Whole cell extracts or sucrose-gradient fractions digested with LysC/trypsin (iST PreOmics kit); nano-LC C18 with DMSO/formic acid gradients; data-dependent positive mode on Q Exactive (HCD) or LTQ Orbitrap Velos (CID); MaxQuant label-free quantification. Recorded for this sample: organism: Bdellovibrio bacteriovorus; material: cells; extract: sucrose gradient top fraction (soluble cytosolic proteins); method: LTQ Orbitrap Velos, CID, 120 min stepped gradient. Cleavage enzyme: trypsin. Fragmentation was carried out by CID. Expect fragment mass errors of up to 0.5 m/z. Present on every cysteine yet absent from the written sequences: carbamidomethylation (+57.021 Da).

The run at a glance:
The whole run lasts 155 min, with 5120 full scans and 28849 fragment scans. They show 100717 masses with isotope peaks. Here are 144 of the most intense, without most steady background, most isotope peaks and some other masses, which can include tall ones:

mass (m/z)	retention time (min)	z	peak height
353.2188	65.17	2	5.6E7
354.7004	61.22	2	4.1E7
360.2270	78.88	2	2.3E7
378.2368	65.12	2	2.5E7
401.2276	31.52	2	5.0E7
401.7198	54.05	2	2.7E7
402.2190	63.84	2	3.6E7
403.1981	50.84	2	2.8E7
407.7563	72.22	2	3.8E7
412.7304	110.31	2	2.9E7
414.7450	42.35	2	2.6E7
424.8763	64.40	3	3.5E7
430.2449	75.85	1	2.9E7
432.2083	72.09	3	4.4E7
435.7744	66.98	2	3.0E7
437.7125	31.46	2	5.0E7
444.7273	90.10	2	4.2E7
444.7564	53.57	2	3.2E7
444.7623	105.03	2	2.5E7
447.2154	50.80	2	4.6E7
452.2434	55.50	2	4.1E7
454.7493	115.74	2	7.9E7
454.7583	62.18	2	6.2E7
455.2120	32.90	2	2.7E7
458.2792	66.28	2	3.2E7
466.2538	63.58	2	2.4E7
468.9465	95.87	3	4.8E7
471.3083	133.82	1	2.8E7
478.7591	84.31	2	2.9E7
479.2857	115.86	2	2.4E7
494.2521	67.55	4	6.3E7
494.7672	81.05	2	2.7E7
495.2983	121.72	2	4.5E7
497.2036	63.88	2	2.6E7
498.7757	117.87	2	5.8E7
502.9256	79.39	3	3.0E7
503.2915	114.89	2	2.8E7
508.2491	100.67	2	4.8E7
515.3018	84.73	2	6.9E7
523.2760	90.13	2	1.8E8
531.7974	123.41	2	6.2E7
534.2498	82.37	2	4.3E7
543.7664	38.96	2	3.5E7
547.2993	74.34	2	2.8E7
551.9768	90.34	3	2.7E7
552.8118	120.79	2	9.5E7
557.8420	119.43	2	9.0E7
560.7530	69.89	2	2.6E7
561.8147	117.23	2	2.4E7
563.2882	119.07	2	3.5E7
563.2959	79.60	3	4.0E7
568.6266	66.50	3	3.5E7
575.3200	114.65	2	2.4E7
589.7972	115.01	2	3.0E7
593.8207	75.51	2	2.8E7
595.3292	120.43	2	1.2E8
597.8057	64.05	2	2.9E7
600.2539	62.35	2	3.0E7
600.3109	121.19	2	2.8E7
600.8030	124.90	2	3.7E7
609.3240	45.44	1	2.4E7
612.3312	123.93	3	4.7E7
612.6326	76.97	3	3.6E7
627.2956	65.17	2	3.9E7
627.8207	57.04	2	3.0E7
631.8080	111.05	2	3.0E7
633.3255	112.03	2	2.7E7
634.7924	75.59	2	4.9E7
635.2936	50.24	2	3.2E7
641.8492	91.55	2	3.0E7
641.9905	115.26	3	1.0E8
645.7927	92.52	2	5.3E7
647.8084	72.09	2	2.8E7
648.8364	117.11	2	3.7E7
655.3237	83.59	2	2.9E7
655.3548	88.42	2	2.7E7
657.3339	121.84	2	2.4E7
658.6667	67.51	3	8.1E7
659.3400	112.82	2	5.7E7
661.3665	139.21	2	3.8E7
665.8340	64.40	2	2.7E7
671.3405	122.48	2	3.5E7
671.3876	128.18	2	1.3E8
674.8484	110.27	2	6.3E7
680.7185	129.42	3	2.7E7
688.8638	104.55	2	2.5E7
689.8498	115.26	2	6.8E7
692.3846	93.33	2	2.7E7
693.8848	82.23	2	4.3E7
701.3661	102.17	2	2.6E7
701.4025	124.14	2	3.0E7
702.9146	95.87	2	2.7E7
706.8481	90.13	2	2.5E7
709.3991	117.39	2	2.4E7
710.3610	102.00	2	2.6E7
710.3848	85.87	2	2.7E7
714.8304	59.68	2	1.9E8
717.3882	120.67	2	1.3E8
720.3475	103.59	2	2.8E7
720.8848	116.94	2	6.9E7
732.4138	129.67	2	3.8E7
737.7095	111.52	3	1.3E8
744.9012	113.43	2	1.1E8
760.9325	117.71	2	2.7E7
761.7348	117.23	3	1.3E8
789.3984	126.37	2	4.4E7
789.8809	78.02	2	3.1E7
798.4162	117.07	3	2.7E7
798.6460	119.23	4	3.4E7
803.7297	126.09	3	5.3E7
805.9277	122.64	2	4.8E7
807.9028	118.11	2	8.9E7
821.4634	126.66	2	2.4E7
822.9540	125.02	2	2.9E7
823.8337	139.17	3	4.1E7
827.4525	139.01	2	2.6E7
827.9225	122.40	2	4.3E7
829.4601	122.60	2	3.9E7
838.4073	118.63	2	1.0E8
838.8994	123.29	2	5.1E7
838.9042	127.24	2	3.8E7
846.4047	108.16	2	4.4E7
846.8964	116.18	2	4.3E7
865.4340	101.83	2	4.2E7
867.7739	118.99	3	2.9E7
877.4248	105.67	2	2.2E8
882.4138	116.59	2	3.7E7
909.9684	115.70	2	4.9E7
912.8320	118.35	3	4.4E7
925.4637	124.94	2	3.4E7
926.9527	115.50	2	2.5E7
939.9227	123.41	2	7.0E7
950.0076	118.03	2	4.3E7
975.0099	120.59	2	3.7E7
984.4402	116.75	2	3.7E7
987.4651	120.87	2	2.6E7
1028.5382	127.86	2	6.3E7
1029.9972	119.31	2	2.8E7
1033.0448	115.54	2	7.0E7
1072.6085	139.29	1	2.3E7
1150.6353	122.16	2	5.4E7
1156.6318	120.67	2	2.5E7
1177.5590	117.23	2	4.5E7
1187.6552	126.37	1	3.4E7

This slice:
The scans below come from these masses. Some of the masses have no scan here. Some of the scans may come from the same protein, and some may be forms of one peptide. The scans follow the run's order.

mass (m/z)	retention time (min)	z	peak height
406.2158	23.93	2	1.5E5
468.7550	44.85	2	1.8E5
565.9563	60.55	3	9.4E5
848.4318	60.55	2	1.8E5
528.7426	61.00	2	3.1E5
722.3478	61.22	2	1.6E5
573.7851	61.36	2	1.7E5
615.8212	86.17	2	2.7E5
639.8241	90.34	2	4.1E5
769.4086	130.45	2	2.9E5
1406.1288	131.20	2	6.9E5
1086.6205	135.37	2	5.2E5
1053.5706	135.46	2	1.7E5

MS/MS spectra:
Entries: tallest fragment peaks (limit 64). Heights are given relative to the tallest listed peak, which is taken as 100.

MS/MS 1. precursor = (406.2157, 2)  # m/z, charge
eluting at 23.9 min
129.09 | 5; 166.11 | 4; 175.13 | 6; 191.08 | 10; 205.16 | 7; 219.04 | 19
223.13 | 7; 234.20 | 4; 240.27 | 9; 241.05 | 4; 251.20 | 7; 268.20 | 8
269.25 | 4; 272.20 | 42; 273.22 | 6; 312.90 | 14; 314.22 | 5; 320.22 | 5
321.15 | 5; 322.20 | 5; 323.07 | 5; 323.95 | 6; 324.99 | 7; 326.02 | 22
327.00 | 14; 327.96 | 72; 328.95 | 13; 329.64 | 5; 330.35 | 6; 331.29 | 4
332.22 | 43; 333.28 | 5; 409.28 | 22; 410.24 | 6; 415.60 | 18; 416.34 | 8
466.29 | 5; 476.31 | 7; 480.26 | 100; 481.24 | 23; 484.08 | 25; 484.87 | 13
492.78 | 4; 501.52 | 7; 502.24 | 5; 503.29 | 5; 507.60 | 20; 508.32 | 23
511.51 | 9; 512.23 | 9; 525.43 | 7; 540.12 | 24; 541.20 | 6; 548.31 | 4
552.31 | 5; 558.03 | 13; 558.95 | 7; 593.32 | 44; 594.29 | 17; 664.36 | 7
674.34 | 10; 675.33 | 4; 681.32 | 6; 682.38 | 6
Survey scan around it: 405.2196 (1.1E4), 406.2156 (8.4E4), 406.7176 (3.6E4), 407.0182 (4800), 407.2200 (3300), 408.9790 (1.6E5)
First choice: unidentified

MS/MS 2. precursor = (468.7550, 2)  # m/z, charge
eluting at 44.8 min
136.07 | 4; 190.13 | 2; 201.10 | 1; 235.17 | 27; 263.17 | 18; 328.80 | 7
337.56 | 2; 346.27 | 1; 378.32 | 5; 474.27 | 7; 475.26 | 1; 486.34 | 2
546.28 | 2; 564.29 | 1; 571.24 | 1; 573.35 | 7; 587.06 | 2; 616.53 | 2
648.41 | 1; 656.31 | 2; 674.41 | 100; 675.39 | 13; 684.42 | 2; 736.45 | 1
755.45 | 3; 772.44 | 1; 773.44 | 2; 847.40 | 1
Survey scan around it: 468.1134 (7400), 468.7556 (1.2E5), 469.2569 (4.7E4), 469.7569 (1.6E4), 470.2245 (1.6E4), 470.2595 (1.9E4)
First choice: YVTVTPEK
Estimated confidence: 99%
Assignments:
136.07 | 4 "?"; 190.13 | 2 "?"; 201.10 | 1 "?"; 235.17 | 27 "a2"; 263.17 | 18 "b2"; 328.80 | 7 "y6-H2O++"
337.56 | 2 "?"; 346.27 | 1 "?"; 378.32 | 5 "y7-H2O++"; 474.27 | 7 "y4"; 475.26 | 1 "y4 M+1"; 486.34 | 2 "?"
546.28 | 2 "?"; 564.29 | 1 "b5"; 571.24 | 1 "?"; 573.35 | 7 "y5"; 587.06 | 2 "?"; 616.53 | 2 "?"
648.41 | 1 "?"; 656.31 | 2 "?"; 674.41 | 100 "y6"; 675.39 | 13 "y6 M+1"; 684.42 | 2 "?"; 736.45 | 1 "?"
755.45 | 3 "y7-H2O"; 772.44 | 1 "b7-H2O"; 773.44 | 2 "?"; 847.40 | 1 "?"

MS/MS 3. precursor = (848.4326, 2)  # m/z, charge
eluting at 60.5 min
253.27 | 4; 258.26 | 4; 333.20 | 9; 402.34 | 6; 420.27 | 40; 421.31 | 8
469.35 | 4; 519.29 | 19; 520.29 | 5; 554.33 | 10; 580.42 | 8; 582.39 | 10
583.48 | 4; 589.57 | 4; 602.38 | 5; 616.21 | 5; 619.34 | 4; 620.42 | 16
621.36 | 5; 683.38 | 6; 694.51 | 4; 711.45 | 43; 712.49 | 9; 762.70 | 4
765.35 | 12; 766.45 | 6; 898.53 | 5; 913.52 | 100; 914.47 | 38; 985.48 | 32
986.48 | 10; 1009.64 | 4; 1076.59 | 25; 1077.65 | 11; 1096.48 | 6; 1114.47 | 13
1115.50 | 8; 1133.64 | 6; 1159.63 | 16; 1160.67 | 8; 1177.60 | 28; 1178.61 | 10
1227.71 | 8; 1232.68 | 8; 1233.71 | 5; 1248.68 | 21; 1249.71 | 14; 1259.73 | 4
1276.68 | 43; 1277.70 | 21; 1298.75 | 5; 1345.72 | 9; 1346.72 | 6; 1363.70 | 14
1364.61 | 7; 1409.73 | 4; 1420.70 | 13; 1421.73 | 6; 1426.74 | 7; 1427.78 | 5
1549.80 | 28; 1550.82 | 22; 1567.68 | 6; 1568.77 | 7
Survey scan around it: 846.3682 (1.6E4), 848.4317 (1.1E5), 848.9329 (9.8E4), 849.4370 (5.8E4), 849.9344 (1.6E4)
First choice: LRQALESDYTVSGEK
Estimated confidence: 99%
Assignments:
253.27 | 4 "b2-NH3"; 258.26 | 4 "y2-H2O"; 333.20 | 9 "y3"; 402.34 | 6 "y4-H2O"; 420.27 | 40 "y4"; 421.31 | 8 "y4 M+1"
469.35 | 4 "b4"; 519.29 | 19 "y5"; 520.29 | 5 "y5 M+1"; 554.33 | 10 "a5"; 580.42 | 8 "b10-H2O++"; 582.39 | 10 "b5"
583.48 | 4 "b5 M+1"; 589.57 | 4 "?"; 602.38 | 5 "y6-H2O"; 616.21 | 5 "?"; 619.34 | 4 "?"; 620.42 | 16 "y6"
621.36 | 5 "y6 M+1"; 683.38 | 6 "a6"; 694.51 | 4 "b6-NH3"; 711.45 | 43 "b6"; 712.49 | 9 "b6 M+1"; 762.70 | 4 "?"
765.35 | 12 "y7-H2O"; 766.45 | 6 "?"; 898.53 | 5 "y8"; 913.52 | 100 "b8"; 914.47 | 38 "b8 M+1"; 985.48 | 32 "y9"
986.48 | 10 "y9 M+1"; 1009.64 | 4 "?"; 1076.59 | 25 "b9"; 1077.65 | 11 "b9 M+1"; 1096.48 | 6 "y10-H2O"; 1114.47 | 13 "y10"
1115.50 | 8 "y10 M+1"; 1133.64 | 6 "?"; 1159.63 | 16 "b10-H2O"; 1160.67 | 8 "?"; 1177.60 | 28 "b10"; 1178.61 | 10 "b10 M+1"
1227.71 | 8 "y11"; 1232.68 | 8 "?"; 1233.71 | 5 "?"; 1248.68 | 21 "a11"; 1249.71 | 14 "?"; 1259.73 | 4 "b11-NH3"
1276.68 | 43 "b11"; 1277.70 | 21 "b11 M+1"; 1298.75 | 5 "y12"; 1345.72 | 9 "b12-H2O"; 1346.72 | 6 "?"; 1363.70 | 14 "b12"
1364.61 | 7 "b12 M+1"; 1409.73 | 4 "y13-NH3"; 1420.70 | 13 "b13"; 1421.73 | 6 "b13 M+1"; 1426.74 | 7 "y13"; 1427.78 | 5 "y13 M+1"
1549.80 | 28 "b14"; 1550.82 | 22 "b14 M+1"; 1567.68 | 6 "?"; 1568.77 | 7 "?"

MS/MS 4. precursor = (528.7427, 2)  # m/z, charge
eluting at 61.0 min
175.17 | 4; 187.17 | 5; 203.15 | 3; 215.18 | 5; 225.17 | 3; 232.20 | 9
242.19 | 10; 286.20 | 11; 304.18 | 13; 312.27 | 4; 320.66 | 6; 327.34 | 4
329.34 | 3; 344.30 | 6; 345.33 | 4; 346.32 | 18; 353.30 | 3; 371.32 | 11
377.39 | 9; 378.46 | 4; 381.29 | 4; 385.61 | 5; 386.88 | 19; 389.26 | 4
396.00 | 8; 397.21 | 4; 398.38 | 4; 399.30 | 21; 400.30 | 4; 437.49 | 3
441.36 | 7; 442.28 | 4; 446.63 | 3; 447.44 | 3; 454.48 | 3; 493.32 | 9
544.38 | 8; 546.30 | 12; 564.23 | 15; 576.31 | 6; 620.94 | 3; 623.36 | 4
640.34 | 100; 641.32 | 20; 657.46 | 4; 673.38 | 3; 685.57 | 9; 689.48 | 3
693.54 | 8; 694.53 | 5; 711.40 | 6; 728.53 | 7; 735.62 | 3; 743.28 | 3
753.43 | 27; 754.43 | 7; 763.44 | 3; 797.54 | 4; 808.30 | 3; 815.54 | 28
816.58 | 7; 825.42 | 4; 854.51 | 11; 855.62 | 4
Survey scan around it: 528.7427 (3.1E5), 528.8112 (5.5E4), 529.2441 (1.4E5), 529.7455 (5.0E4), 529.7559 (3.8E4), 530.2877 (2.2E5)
First choice: SDTLM[Oxidation]FNGR
Estimated confidence: 99%
Assignments:
175.17 | 4 "?"; 187.17 | 5 "?"; 203.15 | 3 "b2"; 215.18 | 5 "y2-NH3"; 225.17 | 3 "?"; 232.20 | 9 "y2"
242.19 | 10 "?"; 286.20 | 11 "b3-H2O"; 304.18 | 13 "b3"; 312.27 | 4 "?"; 320.66 | 6 "?"; 327.34 | 4 "?"
329.34 | 3 "?"; 344.30 | 6 "?"; 345.33 | 4 "?"; 346.32 | 18 "y3"; 353.30 | 3 "?"; 371.32 | 11 "?"
377.39 | 9 "y6++"; 378.46 | 4 "?"; 381.29 | 4 "?"; 385.61 | 5 "?"; 386.88 | 19 "?"; 389.26 | 4 "a4"
396.00 | 8 "?"; 397.21 | 4 "?"; 398.38 | 4 "?"; 399.30 | 21 "b4-H2O"; 400.30 | 4 "b4-H2O M+1"; 437.49 | 3 "?"
441.36 | 7 "?"; 442.28 | 4 "?"; 446.63 | 3 "?"; 447.44 | 3 "?"; 454.48 | 3 "?"; 493.32 | 9 "y4"
544.38 | 8 "?"; 546.30 | 12 "b5-H2O"; 564.23 | 15 "b5"; 576.31 | 6 "?"; 620.94 | 3 "?"; 623.36 | 4 "y5-NH3"
640.34 | 100 "y5"; 641.32 | 20 "y5 M+1"; 657.46 | 4 "?"; 673.38 | 3 "?"; 685.57 | 9 "?"; 689.48 | 3 "?"
693.54 | 8 "?"; 694.53 | 5 "?"; 711.40 | 6 "b6"; 728.53 | 7 "?"; 735.62 | 3 "?"; 743.28 | 3 "?"
753.43 | 27 "y6"; 754.43 | 7 "y6 M+1"; 763.44 | 3 "?"; 797.54 | 4 "?"; 808.30 | 3 "b7-NH3"; 815.54 | 28 "?"
816.58 | 7 "?"; 825.42 | 4 "b7"; 854.51 | 11 "y7"; 855.62 | 4 "y7 M+1"

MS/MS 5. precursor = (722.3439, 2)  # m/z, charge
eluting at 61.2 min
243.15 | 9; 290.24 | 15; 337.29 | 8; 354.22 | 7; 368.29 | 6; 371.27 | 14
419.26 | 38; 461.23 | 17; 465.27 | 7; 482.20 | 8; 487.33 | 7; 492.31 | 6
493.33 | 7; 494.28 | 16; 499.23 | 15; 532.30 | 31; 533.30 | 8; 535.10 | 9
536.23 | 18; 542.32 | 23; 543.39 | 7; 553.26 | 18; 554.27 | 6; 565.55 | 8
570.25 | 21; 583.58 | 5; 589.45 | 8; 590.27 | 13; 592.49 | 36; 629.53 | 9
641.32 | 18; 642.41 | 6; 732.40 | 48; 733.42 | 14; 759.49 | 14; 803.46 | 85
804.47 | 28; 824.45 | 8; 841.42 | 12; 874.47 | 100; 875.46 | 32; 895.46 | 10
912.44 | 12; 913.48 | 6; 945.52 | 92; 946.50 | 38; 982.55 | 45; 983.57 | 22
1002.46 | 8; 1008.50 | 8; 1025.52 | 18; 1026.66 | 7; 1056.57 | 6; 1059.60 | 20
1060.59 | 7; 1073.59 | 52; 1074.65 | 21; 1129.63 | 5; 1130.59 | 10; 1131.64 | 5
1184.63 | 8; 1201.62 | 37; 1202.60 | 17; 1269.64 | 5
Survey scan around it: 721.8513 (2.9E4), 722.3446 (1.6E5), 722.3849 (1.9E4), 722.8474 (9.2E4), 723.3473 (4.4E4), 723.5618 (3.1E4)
First choice: NQQQAAAEAIEDR
Estimated confidence: 99%
Assignments:
243.15 | 9 "b2"; 290.24 | 15 "y2"; 337.29 | 8 "?"; 354.22 | 7 "b3-NH3"; 368.29 | 6 "?"; 371.27 | 14 "b3"
419.26 | 38 "y3"; 461.23 | 17 "?"; 465.27 | 7 "?"; 482.20 | 8 "b4-NH3"; 487.33 | 7 "?"; 492.31 | 6 "?"
493.33 | 7 "?"; 494.28 | 16 "?"; 499.23 | 15 "b4"; 532.30 | 31 "y4"; 533.30 | 8 "y4 M+1"; 535.10 | 9 "?"
536.23 | 18 "?"; 542.32 | 23 "a5"; 543.39 | 7 "?"; 553.26 | 18 "b5-NH3"; 554.27 | 6 "b5-NH3 M+1"; 565.55 | 8 "?"
570.25 | 21 "b5"; 583.58 | 5 "?"; 589.45 | 8 "?"; 590.27 | 13 "?"; 592.49 | 36 "y11-H2O++"; 629.53 | 9 "?"
641.32 | 18 "b6"; 642.41 | 6 "b6 M+1"; 732.40 | 48 "y6"; 733.42 | 14 "y6 M+1"; 759.49 | 14 "?"; 803.46 | 85 "y7"
804.47 | 28 "y7 M+1"; 824.45 | 8 "b8-NH3"; 841.42 | 12 "b8"; 874.47 | 100 "y8"; 875.46 | 32 "y8 M+1"; 895.46 | 10 "b9-NH3"
912.44 | 12 "b9"; 913.48 | 6 "b9 M+1"; 945.52 | 92 "y9"; 946.50 | 38 "y9 M+1"; 982.55 | 45 "?"; 983.57 | 22 "?"
1002.46 | 8 "?"; 1008.50 | 8 "b10-NH3"; 1025.52 | 18 "b10"; 1026.66 | 7 "b10 M+1"; 1056.57 | 6 "y10-NH3"; 1059.60 | 20 "?"
1060.59 | 7 "?"; 1073.59 | 52 "y10"; 1074.65 | 21 "y10 M+1"; 1129.63 | 5 "?"; 1130.59 | 10 "?"; 1131.64 | 5 "?"
1184.63 | 8 "y11-NH3"; 1201.62 | 37 "y11"; 1202.60 | 17 "y11 M+1"; 1269.64 | 5 "b12"

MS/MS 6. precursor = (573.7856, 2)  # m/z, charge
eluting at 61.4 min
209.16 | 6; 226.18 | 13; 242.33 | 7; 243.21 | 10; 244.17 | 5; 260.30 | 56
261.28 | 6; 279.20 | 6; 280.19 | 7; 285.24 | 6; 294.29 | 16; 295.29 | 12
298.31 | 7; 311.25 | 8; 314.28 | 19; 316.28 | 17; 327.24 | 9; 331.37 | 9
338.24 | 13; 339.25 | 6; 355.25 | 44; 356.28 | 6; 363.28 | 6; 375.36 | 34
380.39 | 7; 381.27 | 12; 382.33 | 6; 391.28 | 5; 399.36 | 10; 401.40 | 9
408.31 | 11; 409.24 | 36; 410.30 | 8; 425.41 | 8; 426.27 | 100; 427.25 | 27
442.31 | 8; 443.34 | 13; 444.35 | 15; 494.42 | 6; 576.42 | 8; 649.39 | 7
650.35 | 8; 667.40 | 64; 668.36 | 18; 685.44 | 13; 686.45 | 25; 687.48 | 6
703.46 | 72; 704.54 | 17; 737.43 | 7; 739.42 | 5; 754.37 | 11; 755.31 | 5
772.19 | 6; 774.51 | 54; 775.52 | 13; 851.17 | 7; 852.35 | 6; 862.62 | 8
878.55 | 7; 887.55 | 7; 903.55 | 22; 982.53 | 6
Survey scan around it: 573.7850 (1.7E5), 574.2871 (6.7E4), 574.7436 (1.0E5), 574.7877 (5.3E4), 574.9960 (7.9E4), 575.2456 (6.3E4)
First choice: ENEAQLSDLK
Estimated confidence: 98%
Assignments:
209.16 | 6 "?"; 226.18 | 13 "b2-H2O"; 242.33 | 7 "y2-H2O"; 243.21 | 10 "y2-NH3"; 244.17 | 5 "b2"; 260.30 | 56 "y2"
261.28 | 6 "?"; 279.20 | 6 "?"; 280.19 | 7 "?"; 285.24 | 6 "?"; 294.29 | 16 "?"; 295.29 | 12 "?"
298.31 | 7 "?"; 311.25 | 8 "?"; 314.28 | 19 "?"; 316.28 | 17 "?"; 327.24 | 9 "?"; 331.37 | 9 "?"
338.24 | 13 "?"; 339.25 | 6 "?"; 355.25 | 44 "b3-H2O"; 356.28 | 6 "?"; 363.28 | 6 "?"; 375.36 | 34 "y3"
380.39 | 7 "?"; 381.27 | 12 "?"; 382.33 | 6 "?"; 391.28 | 5 "?"; 399.36 | 10 "?"; 401.40 | 9 "?"
408.31 | 11 "?"; 409.24 | 36 "?"; 410.30 | 8 "?"; 425.41 | 8 "?"; 426.27 | 100 "b4-H2O"; 427.25 | 27 "?"
442.31 | 8 "?"; 443.34 | 13 "y8-H2O++"; 444.35 | 15 "b4 or y4-H2O"; 494.42 | 6 "?"; 576.42 | 8 "?"; 649.39 | 7 "?"
650.35 | 8 "?"; 667.40 | 64 "b6-H2O"; 668.36 | 18 "?"; 685.44 | 13 "b6"; 686.45 | 25 "y6-NH3"; 687.48 | 6 "y6-NH3 M+1"
703.46 | 72 "y6"; 704.54 | 17 "y6 M+1"; 737.43 | 7 "?"; 739.42 | 5 "?"; 754.37 | 11 "b7-H2O"; 755.31 | 5 "?"
772.19 | 6 "?"; 774.51 | 54 "y7"; 775.52 | 13 "y7 M+1"; 851.17 | 7 "?"; 852.35 | 6 "?"; 862.62 | 8 "?"
878.55 | 7 "?"; 887.55 | 7 "b8"; 903.55 | 22 "y8"; 982.53 | 6 "b9-H2O"

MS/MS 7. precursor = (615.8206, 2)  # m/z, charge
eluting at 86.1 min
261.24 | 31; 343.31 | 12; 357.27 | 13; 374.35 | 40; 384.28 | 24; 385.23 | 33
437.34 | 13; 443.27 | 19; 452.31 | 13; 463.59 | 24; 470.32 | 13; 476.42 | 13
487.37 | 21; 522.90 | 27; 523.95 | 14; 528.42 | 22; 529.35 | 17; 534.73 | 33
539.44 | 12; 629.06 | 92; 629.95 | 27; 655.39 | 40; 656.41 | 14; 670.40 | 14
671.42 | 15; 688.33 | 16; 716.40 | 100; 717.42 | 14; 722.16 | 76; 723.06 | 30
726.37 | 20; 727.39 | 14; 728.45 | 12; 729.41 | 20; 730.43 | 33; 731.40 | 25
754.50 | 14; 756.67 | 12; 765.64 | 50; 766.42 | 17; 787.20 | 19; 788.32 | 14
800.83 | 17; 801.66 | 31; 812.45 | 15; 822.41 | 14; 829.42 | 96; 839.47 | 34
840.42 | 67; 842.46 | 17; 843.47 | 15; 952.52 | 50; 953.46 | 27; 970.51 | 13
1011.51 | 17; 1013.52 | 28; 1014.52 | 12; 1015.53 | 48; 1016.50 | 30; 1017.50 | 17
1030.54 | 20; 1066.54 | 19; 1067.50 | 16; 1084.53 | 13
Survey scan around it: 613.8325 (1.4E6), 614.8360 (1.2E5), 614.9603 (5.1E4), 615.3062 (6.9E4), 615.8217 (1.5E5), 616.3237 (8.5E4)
First choice: QSGELDNILNK
Estimated confidence: 99%
Assignments:
261.24 | 31 "y2"; 343.31 | 12 "?"; 357.27 | 13 "y3-NH3"; 374.35 | 40 "y3"; 384.28 | 24 "b4-H2O"; 385.23 | 33 "?"
437.34 | 13 "?"; 443.27 | 19 "?"; 452.31 | 13 "?"; 463.59 | 24 "?"; 470.32 | 13 "y4-NH3"; 476.42 | 13 "?"
487.37 | 21 "y4"; 522.90 | 27 "?"; 523.95 | 14 "?"; 528.42 | 22 "?"; 529.35 | 17 "?"; 534.73 | 33 "?"
539.44 | 12 "?"; 629.06 | 92 "?"; 629.95 | 27 "?"; 655.39 | 40 "?"; 656.41 | 14 "?"; 670.40 | 14 "?"
671.42 | 15 "?"; 688.33 | 16 "?"; 716.40 | 100 "y6"; 717.42 | 14 "y6 M+1"; 722.16 | 76 "?"; 723.06 | 30 "?"
726.37 | 20 "b7-H2O"; 727.39 | 14 "?"; 728.45 | 12 "?"; 729.41 | 20 "?"; 730.43 | 33 "?"; 731.40 | 25 "?"
754.50 | 14 "?"; 756.67 | 12 "?"; 765.64 | 50 "?"; 766.42 | 17 "?"; 787.20 | 19 "?"; 788.32 | 14 "?"
800.83 | 17 "?"; 801.66 | 31 "?"; 812.45 | 15 "y7-NH3"; 822.41 | 14 "?"; 829.42 | 96 "y7"; 839.47 | 34 "b8-H2O"
840.42 | 67 "?"; 842.46 | 17 "?"; 843.47 | 15 "?"; 952.52 | 50 "b9-H2O"; 953.46 | 27 "?"; 970.51 | 13 "b9"
1011.51 | 17 "?"; 1013.52 | 28 "?"; 1014.52 | 12 "?"; 1015.53 | 48 "y9"; 1016.50 | 30 "y9 M+1"; 1017.50 | 17 "?"
1030.54 | 20 "?"; 1066.54 | 19 "b10-H2O"; 1067.50 | 16 "?"; 1084.53 | 13 "b10"

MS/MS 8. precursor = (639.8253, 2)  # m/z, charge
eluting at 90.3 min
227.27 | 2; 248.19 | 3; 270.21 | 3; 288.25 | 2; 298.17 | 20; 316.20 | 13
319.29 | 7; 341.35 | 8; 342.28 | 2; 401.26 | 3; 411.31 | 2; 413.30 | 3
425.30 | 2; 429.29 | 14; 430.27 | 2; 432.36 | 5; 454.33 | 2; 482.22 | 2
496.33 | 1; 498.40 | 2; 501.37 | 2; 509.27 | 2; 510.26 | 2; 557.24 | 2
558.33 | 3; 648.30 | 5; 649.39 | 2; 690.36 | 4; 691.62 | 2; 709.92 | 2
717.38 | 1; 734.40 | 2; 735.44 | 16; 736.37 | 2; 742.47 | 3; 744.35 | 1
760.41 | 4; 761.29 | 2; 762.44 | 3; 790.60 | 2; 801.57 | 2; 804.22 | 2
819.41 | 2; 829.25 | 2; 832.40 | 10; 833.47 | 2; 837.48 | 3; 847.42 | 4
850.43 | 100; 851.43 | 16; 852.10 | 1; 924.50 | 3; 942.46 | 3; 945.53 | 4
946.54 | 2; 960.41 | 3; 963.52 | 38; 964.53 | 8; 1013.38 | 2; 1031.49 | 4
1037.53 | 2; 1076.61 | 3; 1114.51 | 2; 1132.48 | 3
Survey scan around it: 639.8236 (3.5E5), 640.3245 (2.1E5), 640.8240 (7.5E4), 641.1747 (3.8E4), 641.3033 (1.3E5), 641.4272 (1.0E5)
First choice: DSLIDSESIATK
Estimated confidence: 99%
Assignments:
227.27 | 2 "?"; 248.19 | 3 "y2"; 270.21 | 3 "?"; 288.25 | 2 "?"; 298.17 | 20 "b3-H2O"; 316.20 | 13 "b3"
319.29 | 7 "y3"; 341.35 | 8 "?"; 342.28 | 2 "?"; 401.26 | 3 "a4"; 411.31 | 2 "?"; 413.30 | 3 "?"
425.30 | 2 "?"; 429.29 | 14 "b4"; 430.27 | 2 "b4 M+1"; 432.36 | 5 "y4"; 454.33 | 2 "?"; 482.22 | 2 "y9++"
496.33 | 1 "?"; 498.40 | 2 "?"; 501.37 | 2 "?"; 509.27 | 2 "?"; 510.26 | 2 "?"; 557.24 | 2 "?"
558.33 | 3 "?"; 648.30 | 5 "y6"; 649.39 | 2 "y6 M+1"; 690.36 | 4 "?"; 691.62 | 2 "?"; 709.92 | 2 "?"
717.38 | 1 "?"; 734.40 | 2 "?"; 735.44 | 16 "y7"; 736.37 | 2 "y7 M+1"; 742.47 | 3 "b7-H2O"; 744.35 | 1 "?"
760.41 | 4 "b7"; 761.29 | 2 "b7 M+1"; 762.44 | 3 "?"; 790.60 | 2 "?"; 801.57 | 2 "?"; 804.22 | 2 "?"
819.41 | 2 "a8"; 829.25 | 2 "?"; 832.40 | 10 "y8-H2O"; 833.47 | 2 "?"; 837.48 | 3 "?"; 847.42 | 4 "b8"
850.43 | 100 "y8"; 851.43 | 16 "y8 M+1"; 852.10 | 1 "?"; 924.50 | 3 "?"; 942.46 | 3 "b9-H2O"; 945.53 | 4 "y9-H2O"
946.54 | 2 "?"; 960.41 | 3 "b9"; 963.52 | 38 "y9"; 964.53 | 8 "y9 M+1"; 1013.38 | 2 "?"; 1031.49 | 4 "b10"
1037.53 | 2 "?"; 1076.61 | 3 "y10"; 1114.51 | 2 "?"; 1132.48 | 3 "b11"

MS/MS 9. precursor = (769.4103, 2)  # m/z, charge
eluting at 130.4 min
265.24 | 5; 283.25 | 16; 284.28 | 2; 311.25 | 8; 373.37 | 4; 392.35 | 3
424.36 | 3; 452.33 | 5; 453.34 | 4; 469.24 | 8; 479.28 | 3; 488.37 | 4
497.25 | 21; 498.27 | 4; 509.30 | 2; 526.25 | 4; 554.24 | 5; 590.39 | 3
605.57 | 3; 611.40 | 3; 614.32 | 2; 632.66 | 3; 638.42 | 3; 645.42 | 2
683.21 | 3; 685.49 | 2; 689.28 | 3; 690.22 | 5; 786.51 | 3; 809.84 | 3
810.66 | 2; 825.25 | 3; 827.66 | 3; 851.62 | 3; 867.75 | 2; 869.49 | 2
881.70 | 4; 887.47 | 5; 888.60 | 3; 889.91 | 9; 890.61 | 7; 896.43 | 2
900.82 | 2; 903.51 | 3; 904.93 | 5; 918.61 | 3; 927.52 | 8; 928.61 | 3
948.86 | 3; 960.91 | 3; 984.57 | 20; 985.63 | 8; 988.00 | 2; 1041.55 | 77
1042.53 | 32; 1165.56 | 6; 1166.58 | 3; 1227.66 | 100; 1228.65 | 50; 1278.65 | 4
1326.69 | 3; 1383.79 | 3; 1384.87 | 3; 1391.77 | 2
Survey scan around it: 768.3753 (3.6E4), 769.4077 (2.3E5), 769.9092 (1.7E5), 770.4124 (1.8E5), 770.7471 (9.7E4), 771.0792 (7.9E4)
First choice: GPGVWGGYIYDILK
Estimated confidence: 99%
Assignments:
265.24 | 5 "?"; 283.25 | 16 "a4"; 284.28 | 2 "?"; 311.25 | 8 "b4"; 373.37 | 4 "y3"; 392.35 | 3 "?"
424.36 | 3 "?"; 452.33 | 5 "?"; 453.34 | 4 "?"; 469.24 | 8 "a5"; 479.28 | 3 "b5-H2O"; 488.37 | 4 "y4"
497.25 | 21 "b5"; 498.27 | 4 "b5 M+1"; 509.30 | 2 "?"; 526.25 | 4 "a6"; 554.24 | 5 "b6"; 590.39 | 3 "?"
605.57 | 3 "?"; 611.40 | 3 "b7"; 614.32 | 2 "y10++"; 632.66 | 3 "?"; 638.42 | 3 "?"; 645.42 | 2 "?"
683.21 | 3 "?"; 685.49 | 2 "?"; 689.28 | 3 "?"; 690.22 | 5 "?"; 786.51 | 3 "?"; 809.84 | 3 "?"
810.66 | 2 "?"; 825.25 | 3 "?"; 827.66 | 3 "?"; 851.62 | 3 "?"; 867.75 | 2 "?"; 869.49 | 2 "b9-H2O"
881.70 | 4 "?"; 887.47 | 5 "b9"; 888.60 | 3 "b9 M+1"; 889.91 | 9 "?"; 890.61 | 7 "?"; 896.43 | 2 "?"
900.82 | 2 "?"; 903.51 | 3 "?"; 904.93 | 5 "?"; 918.61 | 3 "?"; 927.52 | 8 "y7"; 928.61 | 3 "y7 M+1"
948.86 | 3 "?"; 960.91 | 3 "?"; 984.57 | 20 "y8"; 985.63 | 8 "y8 M+1"; 988.00 | 2 "?"; 1041.55 | 77 "y9"
1042.53 | 32 "y9 M+1"; 1165.56 | 6 "b11"; 1166.58 | 3 "b11 M+1"; 1227.66 | 100 "y10"; 1228.65 | 50 "y10 M+1"; 1278.65 | 4 "b12"
1326.69 | 3 "y11"; 1383.79 | 3 "y12"; 1384.87 | 3 "y12 M+1"; 1391.77 | 2 "b13"

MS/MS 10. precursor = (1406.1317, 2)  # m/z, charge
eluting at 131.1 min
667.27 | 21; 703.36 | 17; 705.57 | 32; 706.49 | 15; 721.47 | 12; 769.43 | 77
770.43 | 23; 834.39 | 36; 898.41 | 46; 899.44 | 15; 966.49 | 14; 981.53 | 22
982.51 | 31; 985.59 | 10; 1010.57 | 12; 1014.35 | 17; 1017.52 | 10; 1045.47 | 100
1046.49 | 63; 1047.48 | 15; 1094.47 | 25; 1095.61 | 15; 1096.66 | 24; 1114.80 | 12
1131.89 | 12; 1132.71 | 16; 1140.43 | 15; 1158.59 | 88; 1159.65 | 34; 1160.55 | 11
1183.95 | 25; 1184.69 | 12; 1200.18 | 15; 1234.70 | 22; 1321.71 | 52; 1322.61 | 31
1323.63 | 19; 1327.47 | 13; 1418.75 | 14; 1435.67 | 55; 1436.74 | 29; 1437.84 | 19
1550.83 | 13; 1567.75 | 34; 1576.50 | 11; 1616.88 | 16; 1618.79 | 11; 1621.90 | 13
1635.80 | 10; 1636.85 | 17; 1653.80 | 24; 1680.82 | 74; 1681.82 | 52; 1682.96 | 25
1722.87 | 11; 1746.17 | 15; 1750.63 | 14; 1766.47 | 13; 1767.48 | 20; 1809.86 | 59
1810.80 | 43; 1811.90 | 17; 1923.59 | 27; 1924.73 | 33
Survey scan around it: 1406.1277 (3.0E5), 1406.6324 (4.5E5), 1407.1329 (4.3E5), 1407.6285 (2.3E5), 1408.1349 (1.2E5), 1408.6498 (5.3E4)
First choice: TGWTSSTPALENMNYLFEGM[Oxidation]FENR
Estimated confidence: 99%
Assignments:
667.27 | 21 "?"; 703.36 | 17 "b7-H2O"; 705.57 | 32 "?"; 706.49 | 15 "?"; 721.47 | 12 "b7"; 769.43 | 77 "y6"
770.43 | 23 "y6 M+1"; 834.39 | 36 "?"; 898.41 | 46 "y7"; 899.44 | 15 "y7 M+1"; 966.49 | 14 "?"; 981.53 | 22 "?"
982.51 | 31 "?"; 985.59 | 10 "?"; 1010.57 | 12 "?"; 1014.35 | 17 "?"; 1017.52 | 10 "?"; 1045.47 | 100 "y8"
1046.49 | 63 "y8 M+1"; 1047.48 | 15 "?"; 1094.47 | 25 "?"; 1095.61 | 15 "?"; 1096.66 | 24 "y18++"; 1114.80 | 12 "?"
1131.89 | 12 "?"; 1132.71 | 16 "?"; 1140.43 | 15 "?"; 1158.59 | 88 "y9"; 1159.65 | 34 "y9 M+1"; 1160.55 | 11 "?"
1183.95 | 25 "?"; 1184.69 | 12 "?"; 1200.18 | 15 "?"; 1234.70 | 22 "?"; 1321.71 | 52 "y10"; 1322.61 | 31 "y10 M+1"
1323.63 | 19 "?"; 1327.47 | 13 "?"; 1418.75 | 14 "y11-NH3"; 1435.67 | 55 "y11"; 1436.74 | 29 "y11 M+1"; 1437.84 | 19 "?"
1550.83 | 13 "?"; 1567.75 | 34 "?"; 1576.50 | 11 "?"; 1616.88 | 16 "?"; 1618.79 | 11 "?"; 1621.90 | 13 "?"
1635.80 | 10 "b15-H2O"; 1636.85 | 17 "b15-NH3"; 1653.80 | 24 "b15"; 1680.82 | 74 "y13"; 1681.82 | 52 "y13 M+1"; 1682.96 | 25 "?"
1722.87 | 11 "?"; 1746.17 | 15 "?"; 1750.63 | 14 "?"; 1766.47 | 13 "?"; 1767.48 | 20 "?"; 1809.86 | 59 "y14"
1810.80 | 43 "y14 M+1"; 1811.90 | 17 "?"; 1923.59 | 27 "?"; 1924.73 | 33 "?"

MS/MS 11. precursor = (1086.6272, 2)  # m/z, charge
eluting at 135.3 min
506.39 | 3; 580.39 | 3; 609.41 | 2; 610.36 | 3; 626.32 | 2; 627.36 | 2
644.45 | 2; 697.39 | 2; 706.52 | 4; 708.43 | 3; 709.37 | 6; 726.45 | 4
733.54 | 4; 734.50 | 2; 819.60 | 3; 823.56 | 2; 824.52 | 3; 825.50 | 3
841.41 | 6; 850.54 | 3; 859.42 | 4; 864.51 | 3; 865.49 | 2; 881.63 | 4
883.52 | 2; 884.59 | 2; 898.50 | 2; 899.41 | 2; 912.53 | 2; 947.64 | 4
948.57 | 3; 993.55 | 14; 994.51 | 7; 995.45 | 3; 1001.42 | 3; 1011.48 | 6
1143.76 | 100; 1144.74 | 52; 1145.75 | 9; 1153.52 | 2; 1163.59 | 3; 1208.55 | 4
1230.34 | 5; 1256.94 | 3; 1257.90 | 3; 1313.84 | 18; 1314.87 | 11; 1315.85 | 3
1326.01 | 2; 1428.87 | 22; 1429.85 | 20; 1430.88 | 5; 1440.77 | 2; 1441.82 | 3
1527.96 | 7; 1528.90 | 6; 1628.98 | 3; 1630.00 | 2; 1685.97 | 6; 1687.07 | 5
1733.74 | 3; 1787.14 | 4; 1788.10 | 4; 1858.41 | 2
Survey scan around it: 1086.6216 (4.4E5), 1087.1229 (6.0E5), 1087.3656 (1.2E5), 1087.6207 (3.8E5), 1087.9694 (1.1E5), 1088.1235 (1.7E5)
First choice: QSVATGTVDGIPVQLSLLVFK
Estimated confidence: 90%
Assignments:
506.39 | 3 "y4"; 580.39 | 3 "?"; 609.41 | 2 "?"; 610.36 | 3 "?"; 626.32 | 2 "?"; 627.36 | 2 "?"
644.45 | 2 "?"; 697.39 | 2 "?"; 706.52 | 4 "y6"; 708.43 | 3 "?"; 709.37 | 6 "?"; 726.45 | 4 "b8-H2O"
733.54 | 4 "?"; 734.50 | 2 "?"; 819.60 | 3 "y7"; 823.56 | 2 "?"; 824.52 | 3 "?"; 825.50 | 3 "?"
841.41 | 6 "b9-H2O"; 850.54 | 3 "?"; 859.42 | 4 "b9"; 864.51 | 3 "?"; 865.49 | 2 "?"; 881.63 | 4 "?"
883.52 | 2 "?"; 884.59 | 2 "?"; 898.50 | 2 "b10-H2O"; 899.41 | 2 "b10-NH3"; 912.53 | 2 "?"; 947.64 | 4 "y8"
948.57 | 3 "?"; 993.55 | 14 "?"; 994.51 | 7 "?"; 995.45 | 3 "?"; 1001.42 | 3 "?"; 1011.48 | 6 "b11-H2O"
1143.76 | 100 "y10"; 1144.74 | 52 "y10 M+1"; 1145.75 | 9 "?"; 1153.52 | 2 "?"; 1163.59 | 3 "?"; 1208.55 | 4 "?"
1230.34 | 5 "?"; 1256.94 | 3 "y11"; 1257.90 | 3 "?"; 1313.84 | 18 "y12"; 1314.87 | 11 "y12 M+1"; 1315.85 | 3 "?"
1326.01 | 2 "?"; 1428.87 | 22 "y13"; 1429.85 | 20 "y13 M+1"; 1430.88 | 5 "?"; 1440.77 | 2 "?"; 1441.82 | 3 "?"
1527.96 | 7 "y14"; 1528.90 | 6 "y14 M+1"; 1628.98 | 3 "y15"; 1630.00 | 2 "y15 M+1"; 1685.97 | 6 "y16"; 1687.07 | 5 "y16 M+1"
1733.74 | 3 "?"; 1787.14 | 4 "y17"; 1788.10 | 4 "y17 M+1"; 1858.41 | 2 "?"

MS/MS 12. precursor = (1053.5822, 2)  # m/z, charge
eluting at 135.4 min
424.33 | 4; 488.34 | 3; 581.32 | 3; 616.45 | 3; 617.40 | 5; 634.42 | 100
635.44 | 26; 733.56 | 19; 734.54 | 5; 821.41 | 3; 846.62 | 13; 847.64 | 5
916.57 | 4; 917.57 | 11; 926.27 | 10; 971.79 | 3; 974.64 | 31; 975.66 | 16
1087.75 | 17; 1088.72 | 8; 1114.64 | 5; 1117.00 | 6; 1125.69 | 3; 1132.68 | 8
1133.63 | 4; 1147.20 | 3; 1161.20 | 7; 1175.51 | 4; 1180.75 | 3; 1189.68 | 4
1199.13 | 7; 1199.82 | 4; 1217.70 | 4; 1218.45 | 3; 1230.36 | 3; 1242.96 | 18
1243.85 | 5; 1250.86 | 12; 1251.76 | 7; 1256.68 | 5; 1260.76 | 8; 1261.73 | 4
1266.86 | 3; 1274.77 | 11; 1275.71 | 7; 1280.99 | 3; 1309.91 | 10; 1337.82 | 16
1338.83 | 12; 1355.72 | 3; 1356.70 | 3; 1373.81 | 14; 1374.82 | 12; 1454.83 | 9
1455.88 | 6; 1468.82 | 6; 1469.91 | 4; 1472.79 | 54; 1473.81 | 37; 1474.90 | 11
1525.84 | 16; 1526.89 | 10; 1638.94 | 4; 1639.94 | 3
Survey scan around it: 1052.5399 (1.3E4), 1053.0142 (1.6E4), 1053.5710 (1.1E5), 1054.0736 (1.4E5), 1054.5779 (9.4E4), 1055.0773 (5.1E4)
First choice: VVGPDLGMSYLGALVPLNYK
Estimated confidence: 90%
Assignments:
424.33 | 4 "y3"; 488.34 | 3 "?"; 581.32 | 3 "b6"; 616.45 | 3 "y5-H2O"; 617.40 | 5 "y5-NH3"; 634.42 | 100 "y5"
635.44 | 26 "y5 M+1"; 733.56 | 19 "y6"; 734.54 | 5 "y6 M+1"; 821.41 | 3 "?"; 846.62 | 13 "y7"; 847.64 | 5 "y7 M+1"
916.57 | 4 "?"; 917.57 | 11 "y8"; 926.27 | 10 "y17++"; 971.79 | 3 "?"; 974.64 | 31 "y9"; 975.66 | 16 "y9 M+1"
1087.75 | 17 "y10"; 1088.72 | 8 "y10 M+1"; 1114.64 | 5 "b11-H2O"; 1117.00 | 6 "?"; 1125.69 | 3 "?"; 1132.68 | 8 "b11"
1133.63 | 4 "b11 M+1"; 1147.20 | 3 "?"; 1161.20 | 7 "?"; 1175.51 | 4 "?"; 1180.75 | 3 "?"; 1189.68 | 4 "b12"
1199.13 | 7 "?"; 1199.82 | 4 "?"; 1217.70 | 4 "?"; 1218.45 | 3 "?"; 1230.36 | 3 "?"; 1242.96 | 18 "?"
1243.85 | 5 "?"; 1250.86 | 12 "y11"; 1251.76 | 7 "y11 M+1"; 1256.68 | 5 "?"; 1260.76 | 8 "b13"; 1261.73 | 4 "b13 M+1"
1266.86 | 3 "?"; 1274.77 | 11 "?"; 1275.71 | 7 "?"; 1280.99 | 3 "?"; 1309.91 | 10 "?"; 1337.82 | 16 "y12"
1338.83 | 12 "y12 M+1"; 1355.72 | 3 "b14-H2O"; 1356.70 | 3 "b14-H2O M+1"; 1373.81 | 14 "b14"; 1374.82 | 12 "b14 M+1"; 1454.83 | 9 "b15-H2O"
1455.88 | 6 "?"; 1468.82 | 6 "y13"; 1469.91 | 4 "y13 M+1"; 1472.79 | 54 "b15"; 1473.81 | 37 "b15 M+1"; 1474.90 | 11 "?"
1525.84 | 16 "y14"; 1526.89 | 10 "y14 M+1"; 1638.94 | 4 "y15"; 1639.94 | 3 "y15 M+1"

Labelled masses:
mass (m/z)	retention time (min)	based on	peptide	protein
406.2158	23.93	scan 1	unassigned	-
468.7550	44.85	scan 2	YVTVTPEK	rbsB
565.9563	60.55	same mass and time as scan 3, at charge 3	LRQALESDYTVSGEK	Putative hydrolase (Q6MP85)
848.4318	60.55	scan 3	LRQALESDYTVSGEK	Putative hydrolase (Q6MP85)
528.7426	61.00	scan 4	SDTLM[Oxidation]FNGR	Lipoprotein (Q6MHX4)
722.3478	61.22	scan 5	NQQQAAAEAIEDR	SHSP domain-containing protein (Q6MNI6)
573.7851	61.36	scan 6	ENEAQLSDLK	SHSP domain-containing protein (Q6MNI6)
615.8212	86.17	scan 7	QSGELDNILNK	rbsB
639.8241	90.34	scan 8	DSLIDSESIATK	rbsB
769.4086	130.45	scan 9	GPGVWGGYIYDILK	rbsB
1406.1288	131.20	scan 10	TGWTSSTPALENMNYLFEGM[Oxidation]FENR	Putative hydrolase (Q6MP85)
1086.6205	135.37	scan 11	QSVATGTVDGIPVQLSLLVFK	Lipoprotein (Q6MHX4)
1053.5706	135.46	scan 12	VVGPDLGMSYLGALVPLNYK	rbsB

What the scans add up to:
- Scans 2, 7, 8, 9 and 12: 5 peptides of D-ribose periplasmic binding protein (rbsB, Q6MLD7). These scans cover residues 338-345, 380-393, 440-471 and 578-588 of its 600 residues.
- Scans 3 and 10: 2 peptides of Putative hydrolase (Bd0978, Q6MP85). These scans cover residues 158-181 and 194-208 of its 317 residues.
- Scans 4 and 11: 2 peptides of Lipoprotein (Bd3410, Q6MHX4). These scans cover residues 97-105 and 109-129 of its 163 residues.
- Scans 5 and 6: 2 peptides of SHSP domain-containing protein (Bd1268, Q6MNI6). These scans cover residues 33-42 and 66-78 of its 427 residues.